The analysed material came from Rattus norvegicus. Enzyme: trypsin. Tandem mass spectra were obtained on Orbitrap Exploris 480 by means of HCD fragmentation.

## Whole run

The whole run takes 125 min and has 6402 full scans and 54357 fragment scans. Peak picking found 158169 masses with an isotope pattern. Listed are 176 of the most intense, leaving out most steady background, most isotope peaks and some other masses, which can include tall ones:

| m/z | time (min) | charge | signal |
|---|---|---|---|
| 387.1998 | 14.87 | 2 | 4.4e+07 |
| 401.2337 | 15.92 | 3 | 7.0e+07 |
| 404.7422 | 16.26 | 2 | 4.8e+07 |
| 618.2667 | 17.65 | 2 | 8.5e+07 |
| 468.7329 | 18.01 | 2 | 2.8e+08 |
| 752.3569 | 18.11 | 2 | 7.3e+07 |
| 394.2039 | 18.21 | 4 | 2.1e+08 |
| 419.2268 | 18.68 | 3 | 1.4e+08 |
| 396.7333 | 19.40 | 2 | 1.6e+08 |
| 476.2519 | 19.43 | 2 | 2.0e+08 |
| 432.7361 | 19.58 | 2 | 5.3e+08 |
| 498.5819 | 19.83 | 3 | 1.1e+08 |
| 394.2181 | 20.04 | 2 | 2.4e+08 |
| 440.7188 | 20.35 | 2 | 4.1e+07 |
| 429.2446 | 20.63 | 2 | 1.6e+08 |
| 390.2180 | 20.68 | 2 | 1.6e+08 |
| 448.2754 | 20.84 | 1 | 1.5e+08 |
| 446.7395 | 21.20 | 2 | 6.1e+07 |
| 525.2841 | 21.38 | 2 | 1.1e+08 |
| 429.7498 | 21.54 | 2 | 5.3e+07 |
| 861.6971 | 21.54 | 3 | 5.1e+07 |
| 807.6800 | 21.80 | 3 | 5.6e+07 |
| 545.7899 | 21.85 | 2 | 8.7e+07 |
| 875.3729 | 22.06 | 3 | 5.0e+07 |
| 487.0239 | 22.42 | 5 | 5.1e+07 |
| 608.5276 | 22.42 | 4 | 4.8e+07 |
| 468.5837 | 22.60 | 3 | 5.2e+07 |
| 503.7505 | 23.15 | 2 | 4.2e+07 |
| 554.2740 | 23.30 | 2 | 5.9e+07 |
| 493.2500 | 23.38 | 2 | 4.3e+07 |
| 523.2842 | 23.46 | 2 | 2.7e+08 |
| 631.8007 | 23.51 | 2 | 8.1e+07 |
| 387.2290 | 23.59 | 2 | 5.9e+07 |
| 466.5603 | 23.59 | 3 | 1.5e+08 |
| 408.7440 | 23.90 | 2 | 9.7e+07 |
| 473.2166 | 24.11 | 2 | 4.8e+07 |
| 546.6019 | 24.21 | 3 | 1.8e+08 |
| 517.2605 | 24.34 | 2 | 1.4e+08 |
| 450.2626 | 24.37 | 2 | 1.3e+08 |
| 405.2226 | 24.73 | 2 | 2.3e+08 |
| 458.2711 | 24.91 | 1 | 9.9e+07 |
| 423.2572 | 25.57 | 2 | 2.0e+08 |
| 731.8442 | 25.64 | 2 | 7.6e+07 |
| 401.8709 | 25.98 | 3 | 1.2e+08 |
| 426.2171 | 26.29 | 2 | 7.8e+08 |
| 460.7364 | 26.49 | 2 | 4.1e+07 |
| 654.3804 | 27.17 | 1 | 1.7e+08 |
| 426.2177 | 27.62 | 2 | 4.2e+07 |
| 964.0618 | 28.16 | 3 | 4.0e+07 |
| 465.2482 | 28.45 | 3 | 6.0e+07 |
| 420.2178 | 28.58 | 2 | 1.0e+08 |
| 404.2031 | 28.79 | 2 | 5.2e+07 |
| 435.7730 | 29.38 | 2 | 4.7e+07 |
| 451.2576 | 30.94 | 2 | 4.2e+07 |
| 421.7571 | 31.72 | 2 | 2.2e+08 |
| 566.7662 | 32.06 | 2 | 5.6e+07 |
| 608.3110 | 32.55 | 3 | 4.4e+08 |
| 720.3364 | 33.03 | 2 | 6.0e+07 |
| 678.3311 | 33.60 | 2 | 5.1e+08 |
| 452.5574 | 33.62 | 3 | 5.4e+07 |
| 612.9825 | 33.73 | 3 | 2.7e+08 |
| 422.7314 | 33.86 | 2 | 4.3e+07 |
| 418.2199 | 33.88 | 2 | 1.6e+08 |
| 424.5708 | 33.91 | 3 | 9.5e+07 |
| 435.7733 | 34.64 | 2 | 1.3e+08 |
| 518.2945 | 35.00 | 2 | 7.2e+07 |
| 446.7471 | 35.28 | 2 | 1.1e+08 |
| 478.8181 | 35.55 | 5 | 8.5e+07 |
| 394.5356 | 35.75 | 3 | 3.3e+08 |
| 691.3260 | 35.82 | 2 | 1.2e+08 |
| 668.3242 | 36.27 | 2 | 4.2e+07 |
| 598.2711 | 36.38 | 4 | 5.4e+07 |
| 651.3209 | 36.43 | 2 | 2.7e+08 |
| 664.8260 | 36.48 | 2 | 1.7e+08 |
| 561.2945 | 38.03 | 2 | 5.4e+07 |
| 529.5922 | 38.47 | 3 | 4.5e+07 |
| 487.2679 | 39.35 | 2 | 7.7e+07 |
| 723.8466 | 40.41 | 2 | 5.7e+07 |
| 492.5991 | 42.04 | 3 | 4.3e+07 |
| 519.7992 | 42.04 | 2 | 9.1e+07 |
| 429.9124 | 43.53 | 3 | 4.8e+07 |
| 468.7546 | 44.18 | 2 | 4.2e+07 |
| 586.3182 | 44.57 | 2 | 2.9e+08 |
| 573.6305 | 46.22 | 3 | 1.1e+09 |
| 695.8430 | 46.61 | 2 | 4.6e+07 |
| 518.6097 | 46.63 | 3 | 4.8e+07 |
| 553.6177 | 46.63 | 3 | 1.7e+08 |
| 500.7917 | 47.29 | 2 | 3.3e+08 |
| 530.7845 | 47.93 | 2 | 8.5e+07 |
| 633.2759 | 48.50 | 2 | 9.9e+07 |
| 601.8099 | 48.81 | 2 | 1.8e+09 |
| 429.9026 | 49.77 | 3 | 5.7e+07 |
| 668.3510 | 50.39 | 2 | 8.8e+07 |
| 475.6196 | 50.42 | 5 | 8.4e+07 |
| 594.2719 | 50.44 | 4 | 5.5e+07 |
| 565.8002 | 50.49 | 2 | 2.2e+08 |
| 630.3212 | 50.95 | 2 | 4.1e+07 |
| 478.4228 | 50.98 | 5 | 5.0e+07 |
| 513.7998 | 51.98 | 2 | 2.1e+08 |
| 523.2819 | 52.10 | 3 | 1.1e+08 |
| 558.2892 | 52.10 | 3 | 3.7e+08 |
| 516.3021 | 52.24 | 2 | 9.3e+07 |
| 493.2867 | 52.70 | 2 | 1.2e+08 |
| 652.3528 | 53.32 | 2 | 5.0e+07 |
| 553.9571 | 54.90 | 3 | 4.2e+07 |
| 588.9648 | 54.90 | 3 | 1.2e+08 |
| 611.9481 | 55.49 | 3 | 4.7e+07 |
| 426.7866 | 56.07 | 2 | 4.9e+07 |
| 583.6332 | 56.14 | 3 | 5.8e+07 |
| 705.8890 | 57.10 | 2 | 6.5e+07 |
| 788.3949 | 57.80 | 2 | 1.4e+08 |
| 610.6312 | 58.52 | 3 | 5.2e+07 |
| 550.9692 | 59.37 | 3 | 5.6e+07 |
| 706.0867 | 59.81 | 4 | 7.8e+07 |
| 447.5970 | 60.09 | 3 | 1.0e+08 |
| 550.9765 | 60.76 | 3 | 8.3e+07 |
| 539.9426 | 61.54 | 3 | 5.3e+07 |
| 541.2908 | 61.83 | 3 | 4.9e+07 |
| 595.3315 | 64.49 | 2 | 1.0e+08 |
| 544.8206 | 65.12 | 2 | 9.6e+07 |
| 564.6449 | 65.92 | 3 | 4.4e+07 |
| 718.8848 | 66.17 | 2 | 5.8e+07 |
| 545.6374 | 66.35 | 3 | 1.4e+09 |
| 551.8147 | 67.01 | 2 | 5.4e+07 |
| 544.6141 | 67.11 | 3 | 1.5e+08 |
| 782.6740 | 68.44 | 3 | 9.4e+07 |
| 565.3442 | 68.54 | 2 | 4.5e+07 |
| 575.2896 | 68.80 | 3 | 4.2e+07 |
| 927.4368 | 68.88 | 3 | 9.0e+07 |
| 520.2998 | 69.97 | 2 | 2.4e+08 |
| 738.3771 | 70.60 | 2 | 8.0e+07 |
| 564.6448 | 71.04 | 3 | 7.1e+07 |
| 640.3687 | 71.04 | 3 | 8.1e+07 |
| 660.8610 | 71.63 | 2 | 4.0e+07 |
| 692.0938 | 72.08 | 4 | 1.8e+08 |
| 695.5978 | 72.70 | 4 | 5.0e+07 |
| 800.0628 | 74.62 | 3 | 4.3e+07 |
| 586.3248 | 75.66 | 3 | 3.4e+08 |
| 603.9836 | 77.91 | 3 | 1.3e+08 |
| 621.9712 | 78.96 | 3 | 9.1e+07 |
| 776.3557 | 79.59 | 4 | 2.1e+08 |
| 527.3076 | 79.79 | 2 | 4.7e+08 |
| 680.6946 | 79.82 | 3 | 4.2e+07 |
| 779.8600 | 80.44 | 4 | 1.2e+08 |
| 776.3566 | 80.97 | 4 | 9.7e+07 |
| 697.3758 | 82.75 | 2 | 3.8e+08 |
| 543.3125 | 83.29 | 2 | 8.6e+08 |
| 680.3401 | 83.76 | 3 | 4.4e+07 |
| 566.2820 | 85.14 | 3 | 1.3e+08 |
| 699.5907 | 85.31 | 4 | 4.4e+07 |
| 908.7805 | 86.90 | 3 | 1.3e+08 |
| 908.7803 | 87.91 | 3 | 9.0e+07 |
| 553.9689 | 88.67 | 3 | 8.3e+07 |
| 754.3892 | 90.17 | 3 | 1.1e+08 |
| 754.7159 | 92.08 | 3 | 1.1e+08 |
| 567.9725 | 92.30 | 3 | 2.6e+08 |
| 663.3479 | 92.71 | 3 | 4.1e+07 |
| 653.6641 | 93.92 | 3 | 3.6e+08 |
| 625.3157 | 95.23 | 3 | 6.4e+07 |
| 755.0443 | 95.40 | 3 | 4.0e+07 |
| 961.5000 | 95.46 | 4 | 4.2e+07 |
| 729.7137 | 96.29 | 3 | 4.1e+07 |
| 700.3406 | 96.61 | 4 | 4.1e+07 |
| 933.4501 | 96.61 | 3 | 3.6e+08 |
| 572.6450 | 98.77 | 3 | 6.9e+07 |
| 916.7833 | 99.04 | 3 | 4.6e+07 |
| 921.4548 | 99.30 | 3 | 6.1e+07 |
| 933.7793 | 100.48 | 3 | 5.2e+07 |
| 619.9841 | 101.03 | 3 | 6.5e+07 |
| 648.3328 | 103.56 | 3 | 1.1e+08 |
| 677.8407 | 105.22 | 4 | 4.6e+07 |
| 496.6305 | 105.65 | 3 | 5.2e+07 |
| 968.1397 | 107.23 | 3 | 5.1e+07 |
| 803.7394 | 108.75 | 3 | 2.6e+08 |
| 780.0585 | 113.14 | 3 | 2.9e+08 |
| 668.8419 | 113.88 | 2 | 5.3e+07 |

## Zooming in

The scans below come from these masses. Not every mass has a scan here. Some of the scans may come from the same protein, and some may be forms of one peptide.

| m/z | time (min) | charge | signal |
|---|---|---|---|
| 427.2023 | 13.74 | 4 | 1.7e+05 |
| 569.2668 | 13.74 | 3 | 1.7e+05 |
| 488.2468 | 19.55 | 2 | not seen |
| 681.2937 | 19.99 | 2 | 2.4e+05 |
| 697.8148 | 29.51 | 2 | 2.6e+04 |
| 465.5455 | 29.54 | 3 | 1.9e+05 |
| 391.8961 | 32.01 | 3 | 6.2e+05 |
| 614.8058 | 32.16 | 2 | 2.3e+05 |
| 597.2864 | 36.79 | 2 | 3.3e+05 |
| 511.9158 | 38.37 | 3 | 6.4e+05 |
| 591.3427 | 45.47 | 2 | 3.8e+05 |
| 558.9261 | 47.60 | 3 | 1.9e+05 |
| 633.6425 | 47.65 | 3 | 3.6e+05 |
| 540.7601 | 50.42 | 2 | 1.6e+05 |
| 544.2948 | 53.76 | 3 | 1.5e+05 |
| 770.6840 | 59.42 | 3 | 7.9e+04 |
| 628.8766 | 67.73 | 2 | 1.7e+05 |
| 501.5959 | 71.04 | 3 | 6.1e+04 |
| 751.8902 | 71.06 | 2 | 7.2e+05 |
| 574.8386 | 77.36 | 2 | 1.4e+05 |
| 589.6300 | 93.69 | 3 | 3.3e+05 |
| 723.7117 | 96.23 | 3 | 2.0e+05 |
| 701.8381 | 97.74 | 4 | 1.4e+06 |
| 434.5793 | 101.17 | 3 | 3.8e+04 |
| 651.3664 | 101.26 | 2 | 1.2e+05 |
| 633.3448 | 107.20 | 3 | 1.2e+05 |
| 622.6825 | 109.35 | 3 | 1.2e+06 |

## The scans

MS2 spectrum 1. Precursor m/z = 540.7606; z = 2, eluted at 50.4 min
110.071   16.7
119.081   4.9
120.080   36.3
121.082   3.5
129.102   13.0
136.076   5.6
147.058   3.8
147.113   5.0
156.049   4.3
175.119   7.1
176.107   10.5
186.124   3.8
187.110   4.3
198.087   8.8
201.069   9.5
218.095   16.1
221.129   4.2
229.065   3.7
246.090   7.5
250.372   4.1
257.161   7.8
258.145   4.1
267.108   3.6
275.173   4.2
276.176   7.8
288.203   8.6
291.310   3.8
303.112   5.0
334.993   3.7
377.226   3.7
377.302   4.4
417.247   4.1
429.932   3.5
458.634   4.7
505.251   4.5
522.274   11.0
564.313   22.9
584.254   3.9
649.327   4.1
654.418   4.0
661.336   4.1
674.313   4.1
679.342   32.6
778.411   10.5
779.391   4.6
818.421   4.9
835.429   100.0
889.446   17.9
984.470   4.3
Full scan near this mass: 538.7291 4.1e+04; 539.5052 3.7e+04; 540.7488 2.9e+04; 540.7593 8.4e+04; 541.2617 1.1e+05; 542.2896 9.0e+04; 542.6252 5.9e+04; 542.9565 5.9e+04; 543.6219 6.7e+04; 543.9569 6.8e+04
Peaks accounted for:
175.119 y1 +R
288.203 y2 +I
417.247 y3 +E
564.313 y4 +F
679.342 y5 +D
778.411 y6 +V
835.429 y7 +G
246.090 b2 +AC(pam)
303.112 b3 +G
661.336 y5-H2O
218.095 a2
120.080 Imm-F
121.082 Imm-F iso1
Proposed peptide: AC(pam)GVDFEIR
Estimated probability: 75%

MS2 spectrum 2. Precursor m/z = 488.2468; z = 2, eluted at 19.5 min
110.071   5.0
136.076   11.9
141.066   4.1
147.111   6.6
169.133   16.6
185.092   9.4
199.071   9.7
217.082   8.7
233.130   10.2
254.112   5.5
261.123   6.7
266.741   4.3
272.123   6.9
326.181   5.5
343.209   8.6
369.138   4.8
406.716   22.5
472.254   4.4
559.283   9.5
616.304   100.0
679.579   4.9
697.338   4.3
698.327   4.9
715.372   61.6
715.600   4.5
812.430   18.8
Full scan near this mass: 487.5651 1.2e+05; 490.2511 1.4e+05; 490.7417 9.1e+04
Peaks accounted for:
343.209 y3 +PAR
472.254 y4 +E
559.283 y5 +S
616.304 y6 +G
715.372 y7 +V
812.430 y8 +P
406.716 y8²⁺
261.123 b2 +YP
326.181 y3-NH3
233.130 a2
199.071 internal SE-H2O
217.082 internal SE
136.076 Imm-Y
Proposed peptide: YPVGSEPAR
Estimated probability: 99%

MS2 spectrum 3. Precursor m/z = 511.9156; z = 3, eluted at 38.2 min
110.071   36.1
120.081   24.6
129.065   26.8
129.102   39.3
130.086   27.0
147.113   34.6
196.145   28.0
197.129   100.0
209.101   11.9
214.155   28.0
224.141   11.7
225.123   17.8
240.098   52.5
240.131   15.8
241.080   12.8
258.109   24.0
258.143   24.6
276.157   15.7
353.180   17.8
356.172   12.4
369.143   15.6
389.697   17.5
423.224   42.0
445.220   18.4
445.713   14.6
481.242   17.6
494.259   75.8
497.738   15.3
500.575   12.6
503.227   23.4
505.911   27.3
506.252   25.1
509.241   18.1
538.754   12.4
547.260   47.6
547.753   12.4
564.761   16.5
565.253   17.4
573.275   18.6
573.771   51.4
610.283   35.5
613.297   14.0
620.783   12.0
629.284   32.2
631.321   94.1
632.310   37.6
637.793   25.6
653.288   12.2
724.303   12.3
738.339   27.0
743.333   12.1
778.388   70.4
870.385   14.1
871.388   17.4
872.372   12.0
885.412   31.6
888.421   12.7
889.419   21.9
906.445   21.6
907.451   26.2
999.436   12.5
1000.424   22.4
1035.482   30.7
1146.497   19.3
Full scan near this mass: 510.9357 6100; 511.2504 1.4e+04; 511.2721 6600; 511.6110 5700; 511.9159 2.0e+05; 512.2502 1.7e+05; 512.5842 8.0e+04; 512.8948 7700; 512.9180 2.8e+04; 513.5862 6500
Peaks accounted for:
147.113 y1 +K
276.157 y2 +E
423.224 y3 +F
494.259 y4 +A
631.321 y5 +H
778.388 y6 +F
389.697 y6²⁺
906.445 y7 +Q
1035.482 y8 +E
129.102 y1-H2O
130.086 y1-NH3
258.143 y2-H2O
889.419 y7-NH3
509.241 y8-H2O²⁺
573.275 y9-H2O²⁺
573.771 y9-NH3²⁺
637.793 y10-H2O²⁺
224.141 b2-H2O
225.123 b2-NH3
353.180 b3-H2O
481.242 b4-H2O
610.283 b5-H2O
738.339 b6-H2O
885.412 b7-H2O
547.260 b9-H2O²⁺
547.753 b9-NH3²⁺
620.783 b10-H2O²⁺
214.155 a2
505.911 prec-H2O³⁺
209.101 internal HA
240.098 internal EQ-H2O
258.109 internal EQ
356.172 internal FHA
110.071 Imm-H
120.081 Imm-F
Proposed peptide: QLEQEQFHAFEK
Estimated probability: 99%

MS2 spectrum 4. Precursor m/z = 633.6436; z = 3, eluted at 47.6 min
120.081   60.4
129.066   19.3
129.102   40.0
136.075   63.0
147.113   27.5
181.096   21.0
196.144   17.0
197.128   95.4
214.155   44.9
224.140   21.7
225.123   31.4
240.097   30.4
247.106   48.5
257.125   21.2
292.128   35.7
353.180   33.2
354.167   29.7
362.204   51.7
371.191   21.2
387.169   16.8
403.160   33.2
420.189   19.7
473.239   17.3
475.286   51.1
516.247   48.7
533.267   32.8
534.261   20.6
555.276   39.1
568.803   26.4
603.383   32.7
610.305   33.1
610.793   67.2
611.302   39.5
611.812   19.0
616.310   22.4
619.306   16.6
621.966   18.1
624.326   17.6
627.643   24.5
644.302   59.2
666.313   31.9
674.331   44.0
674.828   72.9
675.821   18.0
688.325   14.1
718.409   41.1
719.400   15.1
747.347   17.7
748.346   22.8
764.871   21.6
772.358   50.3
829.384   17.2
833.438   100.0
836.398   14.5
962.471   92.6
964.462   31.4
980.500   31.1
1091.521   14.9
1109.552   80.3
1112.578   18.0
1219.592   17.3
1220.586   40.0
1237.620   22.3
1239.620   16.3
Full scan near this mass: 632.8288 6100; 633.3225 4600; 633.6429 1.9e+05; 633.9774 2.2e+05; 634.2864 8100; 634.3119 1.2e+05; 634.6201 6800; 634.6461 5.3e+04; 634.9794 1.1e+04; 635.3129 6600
Peaks accounted for:
147.113 y1 +K
362.204 y3 +SQ
475.286 y4 +L
603.383 y5 +K
718.409 y6 +D
833.438 y7 +D
962.471 y8 +E
1109.552 y9 +F
555.276 y9²⁺
1237.620 y10 +Q
619.306 y10²⁺
764.871 y12²⁺ +YQ
829.384 y13²⁺ +E
371.191 b3 +QLE
534.261 b4 +Y
129.102 y1-H2O
1091.521 y9-H2O
1219.592 y10-H2O
1220.586 y10-NH3
610.305 y10-H2O²⁺
610.793 y10-NH3²⁺
674.331 y11-H2O²⁺
674.828 y11-NH3²⁺
224.140 b2-H2O
225.123 b2-NH3
353.180 b3-H2O
354.167 b3-NH3
516.247 b4-H2O
644.302 b5-H2O
772.358 b6-H2O
214.155 a2
627.643 prec-H2O³⁺
257.125 internal QQ
292.128 internal YQ
420.189 internal YQQ
120.081 Imm-F
136.075 Imm-Y
Proposed peptide: QLEYQQFEDDKLSQK
Estimated probability: 99%

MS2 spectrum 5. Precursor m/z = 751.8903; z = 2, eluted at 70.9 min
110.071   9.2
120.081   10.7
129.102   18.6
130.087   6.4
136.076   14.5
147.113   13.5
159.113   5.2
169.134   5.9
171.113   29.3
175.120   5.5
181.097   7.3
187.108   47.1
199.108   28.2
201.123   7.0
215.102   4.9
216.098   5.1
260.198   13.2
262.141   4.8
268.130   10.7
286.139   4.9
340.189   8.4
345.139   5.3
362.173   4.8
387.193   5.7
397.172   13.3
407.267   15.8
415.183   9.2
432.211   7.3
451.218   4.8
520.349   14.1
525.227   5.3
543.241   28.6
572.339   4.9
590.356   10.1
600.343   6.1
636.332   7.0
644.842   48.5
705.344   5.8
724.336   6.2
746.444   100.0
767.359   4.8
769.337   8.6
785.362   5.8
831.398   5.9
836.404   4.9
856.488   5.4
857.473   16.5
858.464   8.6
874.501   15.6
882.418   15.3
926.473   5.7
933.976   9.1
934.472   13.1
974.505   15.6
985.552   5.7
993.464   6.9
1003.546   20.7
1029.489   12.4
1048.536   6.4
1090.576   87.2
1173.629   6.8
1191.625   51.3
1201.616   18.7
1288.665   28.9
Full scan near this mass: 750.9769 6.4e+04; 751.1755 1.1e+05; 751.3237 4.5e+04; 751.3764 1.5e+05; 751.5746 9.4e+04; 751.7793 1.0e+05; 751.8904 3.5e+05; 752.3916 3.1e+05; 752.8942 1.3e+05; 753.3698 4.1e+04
Peaks accounted for:
147.113 y1 +K
260.198 y2 +L
407.267 y3 +F
520.349 y4 +L
746.444 y6 +PE
874.501 y7 +Q
1003.546 y8 +E
1090.576 y9 +S
1191.625 y10 +T
644.842 y11²⁺ +P
215.102 b2 +DV
129.102 y1-H2O
130.087 y1-NH3
856.488 y7-H2O
857.473 y7-NH3
636.332 y11-NH3²⁺
187.108 a2
171.113 internal PT-CO
181.097 internal PT-H2O
199.108 internal PT
268.130 internal PTS-H2O
286.139 internal PTS
340.189 internal PEL
345.139 internal SEQ
415.183 internal PTSE
543.241 internal PTSEQ
600.343 internal PELFL
120.081 Imm-F
Proposed peptide: DVPTSEQPELFLK
Estimated probability: 99%

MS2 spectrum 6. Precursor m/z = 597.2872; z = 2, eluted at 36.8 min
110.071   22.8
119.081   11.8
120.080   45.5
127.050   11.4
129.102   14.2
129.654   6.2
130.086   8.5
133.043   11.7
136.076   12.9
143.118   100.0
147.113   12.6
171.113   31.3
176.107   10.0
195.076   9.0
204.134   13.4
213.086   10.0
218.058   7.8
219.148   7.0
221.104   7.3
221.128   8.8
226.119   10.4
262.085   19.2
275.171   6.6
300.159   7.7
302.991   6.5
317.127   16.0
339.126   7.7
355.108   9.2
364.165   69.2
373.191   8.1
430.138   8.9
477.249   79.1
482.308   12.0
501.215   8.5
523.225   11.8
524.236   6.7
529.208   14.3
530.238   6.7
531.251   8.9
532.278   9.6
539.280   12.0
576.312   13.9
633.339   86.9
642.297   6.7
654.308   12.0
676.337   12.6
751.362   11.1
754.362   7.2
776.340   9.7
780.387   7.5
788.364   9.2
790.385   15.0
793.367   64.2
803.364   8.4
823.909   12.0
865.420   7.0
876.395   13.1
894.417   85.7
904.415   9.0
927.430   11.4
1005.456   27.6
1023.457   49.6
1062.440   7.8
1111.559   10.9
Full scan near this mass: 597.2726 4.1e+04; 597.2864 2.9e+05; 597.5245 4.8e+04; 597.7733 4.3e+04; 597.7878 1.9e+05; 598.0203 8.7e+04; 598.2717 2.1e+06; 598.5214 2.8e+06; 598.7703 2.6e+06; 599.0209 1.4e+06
Peaks accounted for:
147.113 y1 +K
204.134 y2 +G
364.165 y3 +C(cam)
477.249 y4 +L
576.312 y5 +V
633.339 y6 +G
793.367 y7 +C(cam)
894.417 y8 +T
1023.457 y9 +E
171.113 b2 +GI
300.159 b3 +E
129.102 y1-H2O
130.086 y1-NH3
776.340 y7-NH3
1005.456 y9-H2O
143.118 a2
218.058 internal C(cam)G
262.085 internal TC(cam)
317.127 internal C(cam)GV
373.191 internal VLC(cam)
133.043 Imm-C(cam)
Proposed peptide: GIETC(cam)GVLC(cam)GK
Estimated probability: 99%
Further peaks fit a co-eluting peptide: GDVFTC(cam)SVM(ox)HEALHNHYTQK, charge 4, m/z 598.27; its peaks: y2 275.171, y4 539.280, y5 676.337, y6 790.385, y9 1111.559

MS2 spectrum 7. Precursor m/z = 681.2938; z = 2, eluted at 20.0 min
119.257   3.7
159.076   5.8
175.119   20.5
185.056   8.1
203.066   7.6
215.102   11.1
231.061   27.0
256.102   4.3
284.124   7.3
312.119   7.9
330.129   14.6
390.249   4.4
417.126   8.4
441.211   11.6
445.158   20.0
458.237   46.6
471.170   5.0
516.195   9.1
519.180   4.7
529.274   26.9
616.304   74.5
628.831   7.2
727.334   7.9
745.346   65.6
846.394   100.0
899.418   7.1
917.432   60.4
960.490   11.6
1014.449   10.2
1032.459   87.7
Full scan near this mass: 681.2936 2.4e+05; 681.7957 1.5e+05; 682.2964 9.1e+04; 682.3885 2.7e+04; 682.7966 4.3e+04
Peaks accounted for:
175.119 y1 +R
458.237 y4 +PAD
529.274 y5 +A
616.304 y6 +S
745.346 y7 +E
846.394 y8 +T
917.432 y9 +A
1032.459 y10 +D
231.061 b2 +DD
330.129 b3 +V
445.158 b4 +D
516.195 b5 +A
441.211 y4-NH3
727.334 y7-H2O
899.418 y9-H2O
1014.449 y10-H2O
312.119 b3-H2O
203.066 a2
159.076 internal SA
215.102 internal DV
284.124 internal PAD
Proposed peptide: DDVDATESAPADR
Estimated probability: 99%

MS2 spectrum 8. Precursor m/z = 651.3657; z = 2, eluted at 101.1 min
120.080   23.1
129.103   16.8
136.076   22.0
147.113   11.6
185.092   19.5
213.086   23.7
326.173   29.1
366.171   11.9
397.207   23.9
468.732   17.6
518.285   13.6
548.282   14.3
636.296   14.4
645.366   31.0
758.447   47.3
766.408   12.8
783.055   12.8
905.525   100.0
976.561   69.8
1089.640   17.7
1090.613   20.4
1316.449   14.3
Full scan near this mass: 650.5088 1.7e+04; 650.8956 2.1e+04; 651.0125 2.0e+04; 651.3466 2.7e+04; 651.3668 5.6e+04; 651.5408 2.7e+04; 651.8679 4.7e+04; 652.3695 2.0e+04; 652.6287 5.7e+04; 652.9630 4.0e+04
Peaks accounted for:
645.366 y5
758.447 y6 +L
905.525 y7 +F
976.561 y8 +A
1089.640 y9 +L
213.086 b2 +DP
326.173 b3 +L
397.207 b4 +A
185.092 a2
120.080 Imm-F
Proposed peptide: DPLAFLQTLQR
Estimated probability: 99%

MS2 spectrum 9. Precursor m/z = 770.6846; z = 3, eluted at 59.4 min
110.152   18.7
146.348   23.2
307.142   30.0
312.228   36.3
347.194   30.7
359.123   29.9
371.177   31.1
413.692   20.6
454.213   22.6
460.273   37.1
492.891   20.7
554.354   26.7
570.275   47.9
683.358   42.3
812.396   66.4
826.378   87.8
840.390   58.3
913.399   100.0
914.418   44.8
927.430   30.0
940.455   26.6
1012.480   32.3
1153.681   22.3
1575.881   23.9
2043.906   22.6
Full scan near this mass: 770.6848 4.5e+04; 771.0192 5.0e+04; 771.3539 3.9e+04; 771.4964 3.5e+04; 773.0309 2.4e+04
Peaks accounted for:
307.142 y2 +C(cam)K
454.213 y3 +F
826.378 y7
413.692 y7²⁺
913.399 y8 +S
1012.480 y9 +V
371.177 b3 +C(pam)PV
570.275 b5 +AQ
683.358 b6 +L
812.396 b7 +E
940.455 b8 +Q
359.123 internal QDD
Proposed peptide: C(pam)PVAQLEQDDQVSPSSTFC(cam)K
Estimated probability: 70%

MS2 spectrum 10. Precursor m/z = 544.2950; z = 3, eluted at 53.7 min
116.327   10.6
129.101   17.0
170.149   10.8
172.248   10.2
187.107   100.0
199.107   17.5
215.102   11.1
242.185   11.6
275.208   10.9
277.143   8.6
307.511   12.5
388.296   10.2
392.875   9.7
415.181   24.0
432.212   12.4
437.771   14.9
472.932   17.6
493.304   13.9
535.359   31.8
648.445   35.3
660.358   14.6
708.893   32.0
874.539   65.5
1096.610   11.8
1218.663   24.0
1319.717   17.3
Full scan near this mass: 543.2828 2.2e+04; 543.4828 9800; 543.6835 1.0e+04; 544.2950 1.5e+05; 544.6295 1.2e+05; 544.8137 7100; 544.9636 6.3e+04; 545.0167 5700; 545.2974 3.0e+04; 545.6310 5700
Against scan 5, this peptide measures about 128.10 Da heavier. The peaks in common include that scan's b2. Moved by the same mass: that scan's y1 to 275.208 (y2 here), y2 to 388.296 (y3 here), y3 to 535.359 (y4 here), y4 to 648.445 (y5 here), y6 to 874.539 (y7 here).
Peaks accounted for:
275.208 y2 +KK
388.296 y3 +L
535.359 y4 +F
648.445 y5 +L
874.539 y7 +PE
437.771 y7²⁺
1218.663 y10 +SEQ
1319.717 y11 +T
660.358 y11²⁺
708.893 y12²⁺ +P
472.932 y12³⁺
215.102 b2 +DV
129.101 y1-H2O
187.107 a2
199.107 internal PT
242.185 internal LK
415.181 internal PTSE
Proposed peptide: DVPTSEQPELFLKK
Estimated probability: 99%

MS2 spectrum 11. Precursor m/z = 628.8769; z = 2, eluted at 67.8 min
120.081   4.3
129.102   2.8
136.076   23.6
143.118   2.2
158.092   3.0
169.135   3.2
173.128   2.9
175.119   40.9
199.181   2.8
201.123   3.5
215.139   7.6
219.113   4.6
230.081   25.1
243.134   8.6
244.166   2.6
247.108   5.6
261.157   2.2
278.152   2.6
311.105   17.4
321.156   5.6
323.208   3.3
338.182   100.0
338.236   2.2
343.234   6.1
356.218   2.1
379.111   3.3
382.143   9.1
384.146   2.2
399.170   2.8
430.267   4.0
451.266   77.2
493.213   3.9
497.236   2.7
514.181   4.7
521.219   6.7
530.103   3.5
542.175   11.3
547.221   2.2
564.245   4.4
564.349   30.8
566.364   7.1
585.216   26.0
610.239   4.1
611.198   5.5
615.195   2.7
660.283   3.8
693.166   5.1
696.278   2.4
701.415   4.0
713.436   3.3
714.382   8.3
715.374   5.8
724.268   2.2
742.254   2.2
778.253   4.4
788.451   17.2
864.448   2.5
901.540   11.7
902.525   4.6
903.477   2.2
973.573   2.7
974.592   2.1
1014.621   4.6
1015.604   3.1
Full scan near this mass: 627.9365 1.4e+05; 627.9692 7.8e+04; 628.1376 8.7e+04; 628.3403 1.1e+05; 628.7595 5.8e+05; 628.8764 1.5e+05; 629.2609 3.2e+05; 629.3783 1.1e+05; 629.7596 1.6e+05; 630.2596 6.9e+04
Peaks accounted for:
343.234 y3 +PVK
430.267 y4 +S
701.415 y7 +GTL
788.451 y8 +S
901.540 y9 +L
451.266 y9²⁺
1014.621 y10 +I
564.349 y11²⁺ +L
243.134 b2 +EL
356.218 b3 +I
129.102 y1-H2O
215.139 a2
Proposed peptide: ELILSGTLSPVK
Estimated probability: 99%

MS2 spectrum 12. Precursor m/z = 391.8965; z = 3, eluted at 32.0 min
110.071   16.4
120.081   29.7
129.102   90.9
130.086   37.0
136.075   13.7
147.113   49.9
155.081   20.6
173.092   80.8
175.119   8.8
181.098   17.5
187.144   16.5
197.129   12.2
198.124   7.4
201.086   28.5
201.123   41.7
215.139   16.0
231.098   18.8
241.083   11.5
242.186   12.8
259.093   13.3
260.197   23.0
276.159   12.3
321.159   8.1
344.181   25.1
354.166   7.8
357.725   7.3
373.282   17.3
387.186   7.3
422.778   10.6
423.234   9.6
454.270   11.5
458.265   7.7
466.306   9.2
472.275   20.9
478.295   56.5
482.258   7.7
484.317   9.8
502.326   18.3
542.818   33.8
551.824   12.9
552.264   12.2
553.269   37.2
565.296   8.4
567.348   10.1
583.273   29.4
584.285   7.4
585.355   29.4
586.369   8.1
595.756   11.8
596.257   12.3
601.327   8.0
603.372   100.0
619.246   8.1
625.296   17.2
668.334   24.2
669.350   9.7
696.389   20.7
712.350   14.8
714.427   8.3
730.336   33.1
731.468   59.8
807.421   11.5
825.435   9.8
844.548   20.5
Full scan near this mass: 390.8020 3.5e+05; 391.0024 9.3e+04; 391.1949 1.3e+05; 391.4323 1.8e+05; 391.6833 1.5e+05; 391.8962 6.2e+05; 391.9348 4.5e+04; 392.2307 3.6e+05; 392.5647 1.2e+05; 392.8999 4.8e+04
Peaks accounted for:
147.113 y1 +K
260.197 y2 +L
373.282 y3 +L
187.144 y3²⁺
502.326 y4 +E
603.372 y5 +T
731.468 y6 +K
844.548 y7 +L
422.778 y7²⁺
551.824 y9²⁺ +EE
201.086 b2 +AE
129.102 y1-H2O
130.086 y1-NH3
242.186 y2-H2O
484.317 y4-H2O
585.355 y5-H2O
357.725 y6-NH3²⁺
478.295 y8-H2O²⁺
542.818 y9-H2O²⁺
173.092 a2
231.098 internal TE
241.083 internal EE-H2O
259.093 internal EE
344.181 internal TEL
472.275 internal ELKT
Proposed peptide: AEELKTELLK
Estimated probability: 99%

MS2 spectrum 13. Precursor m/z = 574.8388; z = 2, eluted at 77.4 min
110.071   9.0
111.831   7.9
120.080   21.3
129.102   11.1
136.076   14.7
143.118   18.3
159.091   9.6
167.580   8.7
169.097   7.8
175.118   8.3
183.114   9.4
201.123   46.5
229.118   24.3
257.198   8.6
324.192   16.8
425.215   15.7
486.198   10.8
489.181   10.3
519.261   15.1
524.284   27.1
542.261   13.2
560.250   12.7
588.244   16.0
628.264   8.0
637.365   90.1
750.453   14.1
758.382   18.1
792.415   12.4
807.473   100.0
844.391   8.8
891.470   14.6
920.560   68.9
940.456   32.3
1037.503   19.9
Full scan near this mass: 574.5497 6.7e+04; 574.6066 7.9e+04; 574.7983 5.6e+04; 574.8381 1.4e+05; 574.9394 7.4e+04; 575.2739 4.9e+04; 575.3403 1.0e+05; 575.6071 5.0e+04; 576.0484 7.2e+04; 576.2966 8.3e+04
Peaks accounted for:
175.118 y1 +R
425.215 y3 +SY
524.284 y4 +V
637.365 y5 +L
750.453 y6 +I
807.473 y7 +G
920.560 y8 +L
229.118 b2 +EV
324.192 b3-H2O
201.123 a2
136.076 Imm-Y
Proposed peptide: EVLGILVSYR
Estimated probability: 99%

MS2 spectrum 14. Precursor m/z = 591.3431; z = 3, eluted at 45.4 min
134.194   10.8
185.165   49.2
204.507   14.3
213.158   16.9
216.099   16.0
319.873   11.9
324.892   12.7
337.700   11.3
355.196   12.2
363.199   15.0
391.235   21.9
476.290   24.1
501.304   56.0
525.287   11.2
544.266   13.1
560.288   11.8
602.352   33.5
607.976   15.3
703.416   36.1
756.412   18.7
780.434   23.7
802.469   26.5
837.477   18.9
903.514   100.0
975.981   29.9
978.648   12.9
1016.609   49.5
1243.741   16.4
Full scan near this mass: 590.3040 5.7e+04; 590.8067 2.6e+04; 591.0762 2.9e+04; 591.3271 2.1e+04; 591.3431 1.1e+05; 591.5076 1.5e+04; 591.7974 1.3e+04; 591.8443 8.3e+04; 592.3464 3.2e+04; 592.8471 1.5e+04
Peaks accounted for:
501.304 y4
602.352 y5 +T
802.469 y7 +TV
903.514 y8 +T
1016.609 y9 +I
1243.741 y11 +NL
780.434 y14²⁺ +SQT
213.158 b2 +VI
756.412 b7
185.165 a2
216.099 internal SQ
355.196 internal PEK
Proposed peptide: VISQTNLITTVTPEKK
Estimated probability: 90%

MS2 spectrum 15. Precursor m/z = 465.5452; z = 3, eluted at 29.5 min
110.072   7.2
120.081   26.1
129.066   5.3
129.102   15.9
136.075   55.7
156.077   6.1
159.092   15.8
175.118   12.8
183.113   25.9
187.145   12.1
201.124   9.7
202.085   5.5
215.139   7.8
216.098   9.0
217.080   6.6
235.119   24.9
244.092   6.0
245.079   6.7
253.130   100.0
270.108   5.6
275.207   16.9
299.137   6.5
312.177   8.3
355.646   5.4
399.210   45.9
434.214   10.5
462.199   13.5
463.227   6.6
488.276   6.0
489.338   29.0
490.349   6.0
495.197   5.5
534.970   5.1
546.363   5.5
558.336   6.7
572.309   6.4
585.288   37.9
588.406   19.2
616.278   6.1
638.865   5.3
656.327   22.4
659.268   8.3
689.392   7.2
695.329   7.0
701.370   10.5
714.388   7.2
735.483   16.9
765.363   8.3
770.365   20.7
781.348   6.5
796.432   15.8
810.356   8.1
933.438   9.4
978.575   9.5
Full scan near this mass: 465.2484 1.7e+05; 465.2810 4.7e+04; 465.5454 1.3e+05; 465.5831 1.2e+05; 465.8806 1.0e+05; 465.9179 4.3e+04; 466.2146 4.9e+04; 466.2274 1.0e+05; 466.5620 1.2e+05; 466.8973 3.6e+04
Peaks accounted for:
175.118 y1 +R
312.177 y2 +H
399.210 y3 +S
585.288 y4 +W
656.327 y5 +A
770.365 y6 +N
933.438 y7 +Y
616.278 y10²⁺ +PSN
462.199 b4
810.356 b7 +YNA
299.137 internal PSN
110.072 Imm-H
136.075 Imm-Y
159.092 Imm-W
Proposed peptide: YPSNYNAWSHR
Estimated probability: 99%

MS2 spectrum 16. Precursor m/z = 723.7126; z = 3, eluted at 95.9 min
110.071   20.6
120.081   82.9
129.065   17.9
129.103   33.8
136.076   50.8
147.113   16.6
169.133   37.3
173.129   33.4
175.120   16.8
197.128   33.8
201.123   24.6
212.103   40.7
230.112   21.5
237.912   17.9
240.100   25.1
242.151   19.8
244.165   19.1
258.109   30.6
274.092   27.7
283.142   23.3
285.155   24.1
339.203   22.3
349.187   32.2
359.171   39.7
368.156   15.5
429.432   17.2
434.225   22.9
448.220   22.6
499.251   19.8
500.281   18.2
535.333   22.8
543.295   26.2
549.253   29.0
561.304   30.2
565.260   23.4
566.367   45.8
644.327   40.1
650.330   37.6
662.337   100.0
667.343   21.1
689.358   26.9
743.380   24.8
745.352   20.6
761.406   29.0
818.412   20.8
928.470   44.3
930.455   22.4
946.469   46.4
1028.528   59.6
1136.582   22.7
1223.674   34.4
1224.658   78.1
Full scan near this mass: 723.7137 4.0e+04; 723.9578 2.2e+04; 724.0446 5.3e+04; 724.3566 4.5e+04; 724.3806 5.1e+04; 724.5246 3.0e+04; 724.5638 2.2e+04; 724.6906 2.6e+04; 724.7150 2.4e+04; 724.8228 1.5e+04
Peaks accounted for: no ion series assigned
Proposed peptide: not identified

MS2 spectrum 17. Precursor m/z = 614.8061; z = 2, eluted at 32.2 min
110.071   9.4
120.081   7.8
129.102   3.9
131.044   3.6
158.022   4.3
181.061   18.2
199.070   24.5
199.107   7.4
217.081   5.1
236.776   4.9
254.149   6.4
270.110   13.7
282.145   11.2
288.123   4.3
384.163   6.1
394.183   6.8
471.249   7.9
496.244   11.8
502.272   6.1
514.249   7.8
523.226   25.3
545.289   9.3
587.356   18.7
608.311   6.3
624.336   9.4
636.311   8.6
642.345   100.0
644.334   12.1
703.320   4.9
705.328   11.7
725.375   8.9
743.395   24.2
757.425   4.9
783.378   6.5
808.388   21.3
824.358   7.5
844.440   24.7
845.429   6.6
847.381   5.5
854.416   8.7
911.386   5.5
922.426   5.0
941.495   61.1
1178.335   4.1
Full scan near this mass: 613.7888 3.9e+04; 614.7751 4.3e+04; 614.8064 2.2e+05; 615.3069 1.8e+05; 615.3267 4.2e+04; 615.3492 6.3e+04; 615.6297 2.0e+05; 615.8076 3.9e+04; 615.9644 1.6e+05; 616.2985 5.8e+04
Peaks accounted for:
545.289 y5
642.345 y6 +P
743.395 y7 +T
844.440 y8 +T
941.495 y9 +P
471.249 y9²⁺
217.081 b2 +(ac)-SS
288.123 b3 +A
129.102 y1-H2O
624.336 y6-H2O
725.375 y7-H2O
199.070 b2-H2O
270.110 b3-H2O
199.107 internal PT
282.145 internal PPS
Proposed peptide: (ac)-SSAPTTPPSVDK
Estimated probability: 99%

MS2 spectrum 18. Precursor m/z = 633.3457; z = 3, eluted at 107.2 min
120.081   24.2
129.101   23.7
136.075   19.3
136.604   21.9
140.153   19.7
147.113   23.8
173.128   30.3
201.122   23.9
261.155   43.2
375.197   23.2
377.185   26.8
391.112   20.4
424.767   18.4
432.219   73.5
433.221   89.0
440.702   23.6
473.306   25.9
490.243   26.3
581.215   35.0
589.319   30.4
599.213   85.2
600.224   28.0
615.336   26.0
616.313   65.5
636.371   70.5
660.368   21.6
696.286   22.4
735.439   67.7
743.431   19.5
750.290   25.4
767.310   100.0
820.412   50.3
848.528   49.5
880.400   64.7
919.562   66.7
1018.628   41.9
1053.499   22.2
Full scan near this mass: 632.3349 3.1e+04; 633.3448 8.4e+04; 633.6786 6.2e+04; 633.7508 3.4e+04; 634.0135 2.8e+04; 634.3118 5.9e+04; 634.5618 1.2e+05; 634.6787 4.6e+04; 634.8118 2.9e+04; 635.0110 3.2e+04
Peaks accounted for:
147.113 y1 +K
473.306 y4 +NVL
636.371 y5 +Y
735.439 y6 +V
848.528 y7 +L
424.767 y7²⁺
919.562 y8 +A
1018.628 y9 +V
599.213 b4
767.310 b6 +PA
880.400 b7 +I
440.702 b7²⁺
490.243 b8²⁺ +V
129.101 y1-H2O
581.215 b4-H2O
750.290 b6-NH3
377.185 internal VYN
136.075 Imm-Y
Proposed peptide: EHW(diox)NPAIVALVYNVLK
Estimated probability: 85%

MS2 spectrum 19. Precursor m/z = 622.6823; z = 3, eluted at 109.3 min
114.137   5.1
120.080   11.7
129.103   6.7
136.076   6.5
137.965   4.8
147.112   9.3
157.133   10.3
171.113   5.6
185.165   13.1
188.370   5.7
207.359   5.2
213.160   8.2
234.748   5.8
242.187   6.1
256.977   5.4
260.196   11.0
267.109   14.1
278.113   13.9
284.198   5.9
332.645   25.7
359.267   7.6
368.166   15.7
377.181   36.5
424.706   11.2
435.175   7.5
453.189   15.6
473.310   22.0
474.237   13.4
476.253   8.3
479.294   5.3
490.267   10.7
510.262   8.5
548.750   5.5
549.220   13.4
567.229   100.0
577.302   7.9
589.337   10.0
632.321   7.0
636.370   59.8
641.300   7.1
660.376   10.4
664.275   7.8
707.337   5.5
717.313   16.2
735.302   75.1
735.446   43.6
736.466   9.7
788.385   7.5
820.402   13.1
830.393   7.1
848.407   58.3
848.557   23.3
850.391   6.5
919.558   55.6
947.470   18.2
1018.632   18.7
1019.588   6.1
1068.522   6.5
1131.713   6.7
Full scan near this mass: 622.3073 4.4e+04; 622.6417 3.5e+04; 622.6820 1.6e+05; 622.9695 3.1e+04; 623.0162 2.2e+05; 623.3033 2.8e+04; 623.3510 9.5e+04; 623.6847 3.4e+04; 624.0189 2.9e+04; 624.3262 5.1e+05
Compared with scan 18, the neutral mass is about 31.99 Da lighter. Recurring here: that scan's y1, y4, y5, y6, y8 and y9. Shifted by that mass, divided by the ion's charge: scan 18's b4 to 567.229, b7 to 848.407, b7²⁺ to 424.706, b8²⁺ to 474.237.
Peaks accounted for:
147.112 y1 +K
260.196 y2 +L
359.267 y3 +V
473.310 y4 +N
636.370 y5 +Y
735.446 y6 +V
919.558 y8 +AL
1018.632 y9 +V
1131.713 y10 +I
267.109 b2 +EH
453.189 b3 +W
567.229 b4 +N
664.275 b5 +P
332.645 b5²⁺
368.166 b6²⁺ +A
848.407 b7 +I
424.706 b7²⁺
947.470 b8 +V
474.237 b8²⁺
129.103 y1-H2O
242.187 y2-H2O
435.175 b3-H2O
549.220 b4-H2O
717.313 b6-H2O
830.393 b7-H2O
171.113 internal VA
185.165 internal IV-CO
213.160 internal IV
278.113 internal YN
284.198 internal AIV
377.181 internal VYN
476.253 internal VYNV
490.267 internal LVYN
136.076 Imm-Y
Proposed peptide: EHWNPAIVALVYNVLK
Estimated probability: 99%

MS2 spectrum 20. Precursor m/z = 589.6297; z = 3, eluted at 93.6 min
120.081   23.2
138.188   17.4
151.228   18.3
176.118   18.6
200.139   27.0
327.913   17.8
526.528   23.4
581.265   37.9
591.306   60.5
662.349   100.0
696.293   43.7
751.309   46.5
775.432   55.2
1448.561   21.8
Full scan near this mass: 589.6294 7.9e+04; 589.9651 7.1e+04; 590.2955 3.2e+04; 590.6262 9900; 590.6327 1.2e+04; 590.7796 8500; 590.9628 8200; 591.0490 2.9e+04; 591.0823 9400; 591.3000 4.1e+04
Peaks accounted for:
591.306 y6
662.349 y7 +A
775.432 y8 +L
751.309 b6
200.139 a2
120.081 Imm-F
Proposed peptide: NLC(cam)SEFLQLASANTAK
Estimated probability: 90%

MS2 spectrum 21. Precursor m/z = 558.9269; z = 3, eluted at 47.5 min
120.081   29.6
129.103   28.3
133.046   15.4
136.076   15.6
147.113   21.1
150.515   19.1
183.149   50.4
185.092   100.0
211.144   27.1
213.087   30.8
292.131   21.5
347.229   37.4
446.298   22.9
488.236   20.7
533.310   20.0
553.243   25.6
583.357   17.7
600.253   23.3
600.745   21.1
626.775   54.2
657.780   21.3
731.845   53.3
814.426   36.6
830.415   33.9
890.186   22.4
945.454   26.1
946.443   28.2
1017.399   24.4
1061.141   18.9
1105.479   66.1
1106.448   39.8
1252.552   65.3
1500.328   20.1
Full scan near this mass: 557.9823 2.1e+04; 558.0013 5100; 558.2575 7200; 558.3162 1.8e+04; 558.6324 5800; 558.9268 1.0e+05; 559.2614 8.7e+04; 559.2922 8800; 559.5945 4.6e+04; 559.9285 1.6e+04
Peaks accounted for:
147.113 y1 +K
347.229 y3 +TV
446.298 y4 +V
583.357 y5 +H
830.415 y7 +C(cam)S
945.454 y8 +D
1105.479 y9 +C(cam)
553.243 y9²⁺
1252.552 y10 +F
626.775 y10²⁺
731.845 y12²⁺ +PL
488.236 y12³⁺
213.087 b2 +DP
129.103 y1-H2O
292.131 b3-H2O
185.092 a2
183.149 internal PL-CO
211.144 internal PL
120.081 Imm-F
Proposed peptide: DPPLFC(cam)DC(cam)SHVTVK
Estimated probability: 99%

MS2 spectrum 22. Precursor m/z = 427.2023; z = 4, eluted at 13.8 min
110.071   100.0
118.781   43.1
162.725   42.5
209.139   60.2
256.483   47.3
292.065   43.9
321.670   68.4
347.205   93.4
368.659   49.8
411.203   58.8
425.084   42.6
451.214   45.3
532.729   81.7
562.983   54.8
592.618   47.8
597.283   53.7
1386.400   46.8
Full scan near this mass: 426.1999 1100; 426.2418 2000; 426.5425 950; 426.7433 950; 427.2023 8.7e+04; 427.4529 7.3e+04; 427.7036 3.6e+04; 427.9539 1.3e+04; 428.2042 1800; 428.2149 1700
Peaks accounted for:
347.205 y3 +TAR
321.670 y6²⁺ +ASH
451.214 y9²⁺ +SGD
597.283 b5
532.729 b10²⁺
209.139 a2
411.203 prec-CH4SO⁴⁺
110.071 Imm-H
Proposed peptide: HVM(ox)NVHASGDASHTAR
Estimated probability: 90%

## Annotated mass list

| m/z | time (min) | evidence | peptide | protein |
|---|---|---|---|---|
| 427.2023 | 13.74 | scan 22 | HVM(ox)NVHASGDASHTAR | Epb41l3 |
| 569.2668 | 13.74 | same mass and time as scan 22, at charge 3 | HVM(ox)NVHASGDASHTAR | Epb41l3 |
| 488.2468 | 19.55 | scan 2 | YPVGSEPAR | Arc |
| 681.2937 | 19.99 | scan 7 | DDVDATESAPADR | Epb41l3 |
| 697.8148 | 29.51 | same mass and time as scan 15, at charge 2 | YPSNYNAWSHR | Ptar1 |
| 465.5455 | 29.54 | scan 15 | YPSNYNAWSHR | Ptar1 |
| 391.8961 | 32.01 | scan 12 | AEELKTELLK | Stambp |
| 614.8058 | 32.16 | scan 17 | (ac)-SSAPTTPPSVDK | Ppp2r5e |
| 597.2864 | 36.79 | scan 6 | GIETC(cam)GVLC(cam)GK | Stambp |
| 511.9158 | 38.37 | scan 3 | QLEQEQFHAFEK | Stambp |
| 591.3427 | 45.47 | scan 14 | VISQTNLITTVTPEKK | Epb41l3 |
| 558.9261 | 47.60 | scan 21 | DPPLFC(cam)DC(cam)SHVTVK | Stambp |
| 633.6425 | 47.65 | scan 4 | QLEYQQFEDDKLSQK | Epb41l3 |
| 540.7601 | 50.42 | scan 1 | AC(pam)GVDFEIR (uncertain) | Arrb2, if the peptide is right |
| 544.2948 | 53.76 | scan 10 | DVPTSEQPELFLKK | Ppp2r5e |
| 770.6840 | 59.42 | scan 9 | C(pam)PVAQLEQDDQVSPSSTFC(cam)K (uncertain) | Arrb2, if the peptide is right |
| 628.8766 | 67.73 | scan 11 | ELILSGTLSPVK | Ptar1 |
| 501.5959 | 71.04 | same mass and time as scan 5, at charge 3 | DVPTSEQPELFLK | Ppp2r5e |
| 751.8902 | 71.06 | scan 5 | DVPTSEQPELFLK | Ppp2r5e |
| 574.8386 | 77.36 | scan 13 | EVLGILVSYR | Arrb2 |
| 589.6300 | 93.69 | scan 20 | NLC(cam)SEFLQLASANTAK | Stambp |
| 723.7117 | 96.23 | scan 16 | unassigned | - |
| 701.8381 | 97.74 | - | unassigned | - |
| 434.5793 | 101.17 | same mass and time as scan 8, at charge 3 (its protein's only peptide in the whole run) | DPLAFLQTLQR | Cyp7b1 (rests on one peptide) |
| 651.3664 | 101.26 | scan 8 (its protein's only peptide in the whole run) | DPLAFLQTLQR | Cyp7b1 (rests on one peptide) |
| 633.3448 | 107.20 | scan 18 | EHW(diox)NPAIVALVYNVLK | Ppp2r5e |
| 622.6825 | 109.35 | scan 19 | EHWNPAIVALVYNVLK | Ppp2r5e |

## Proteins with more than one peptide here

- Scans 3, 6, 12, 20 and 21: 5 peptides of STAM-binding protein (Stambp, Q8R424). These scans cover residues 103-112, 156-167, 262-288 and 401-414 of its 424 residues.
- Scans 4, 7, 14 and 22: 4 peptides of Erythrocyte membrane protein band 4.1-like 3 (Epb41l3, A6KF70). These scans cover residues 79-93, 479-494 and 878-906 of its 1105 residues.
- Scans 5, 10, 17, 18 and 19: 4 peptides of Serine/threonine-protein phosphatase 2A 56 kDa regulatory subunit (Ppp2r5e, A0ABK0LBC2). These scans cover residues 2-13, 53-66 and 397-412 of its 496 residues.
- Scans 11 and 15: 2 peptides of Protein prenyltransferase alpha subunit repeat containing 1, isoform CRA_b (Ptar1, A6I0N9). These scans cover residues 110-121 and 191-201 of its 425 residues.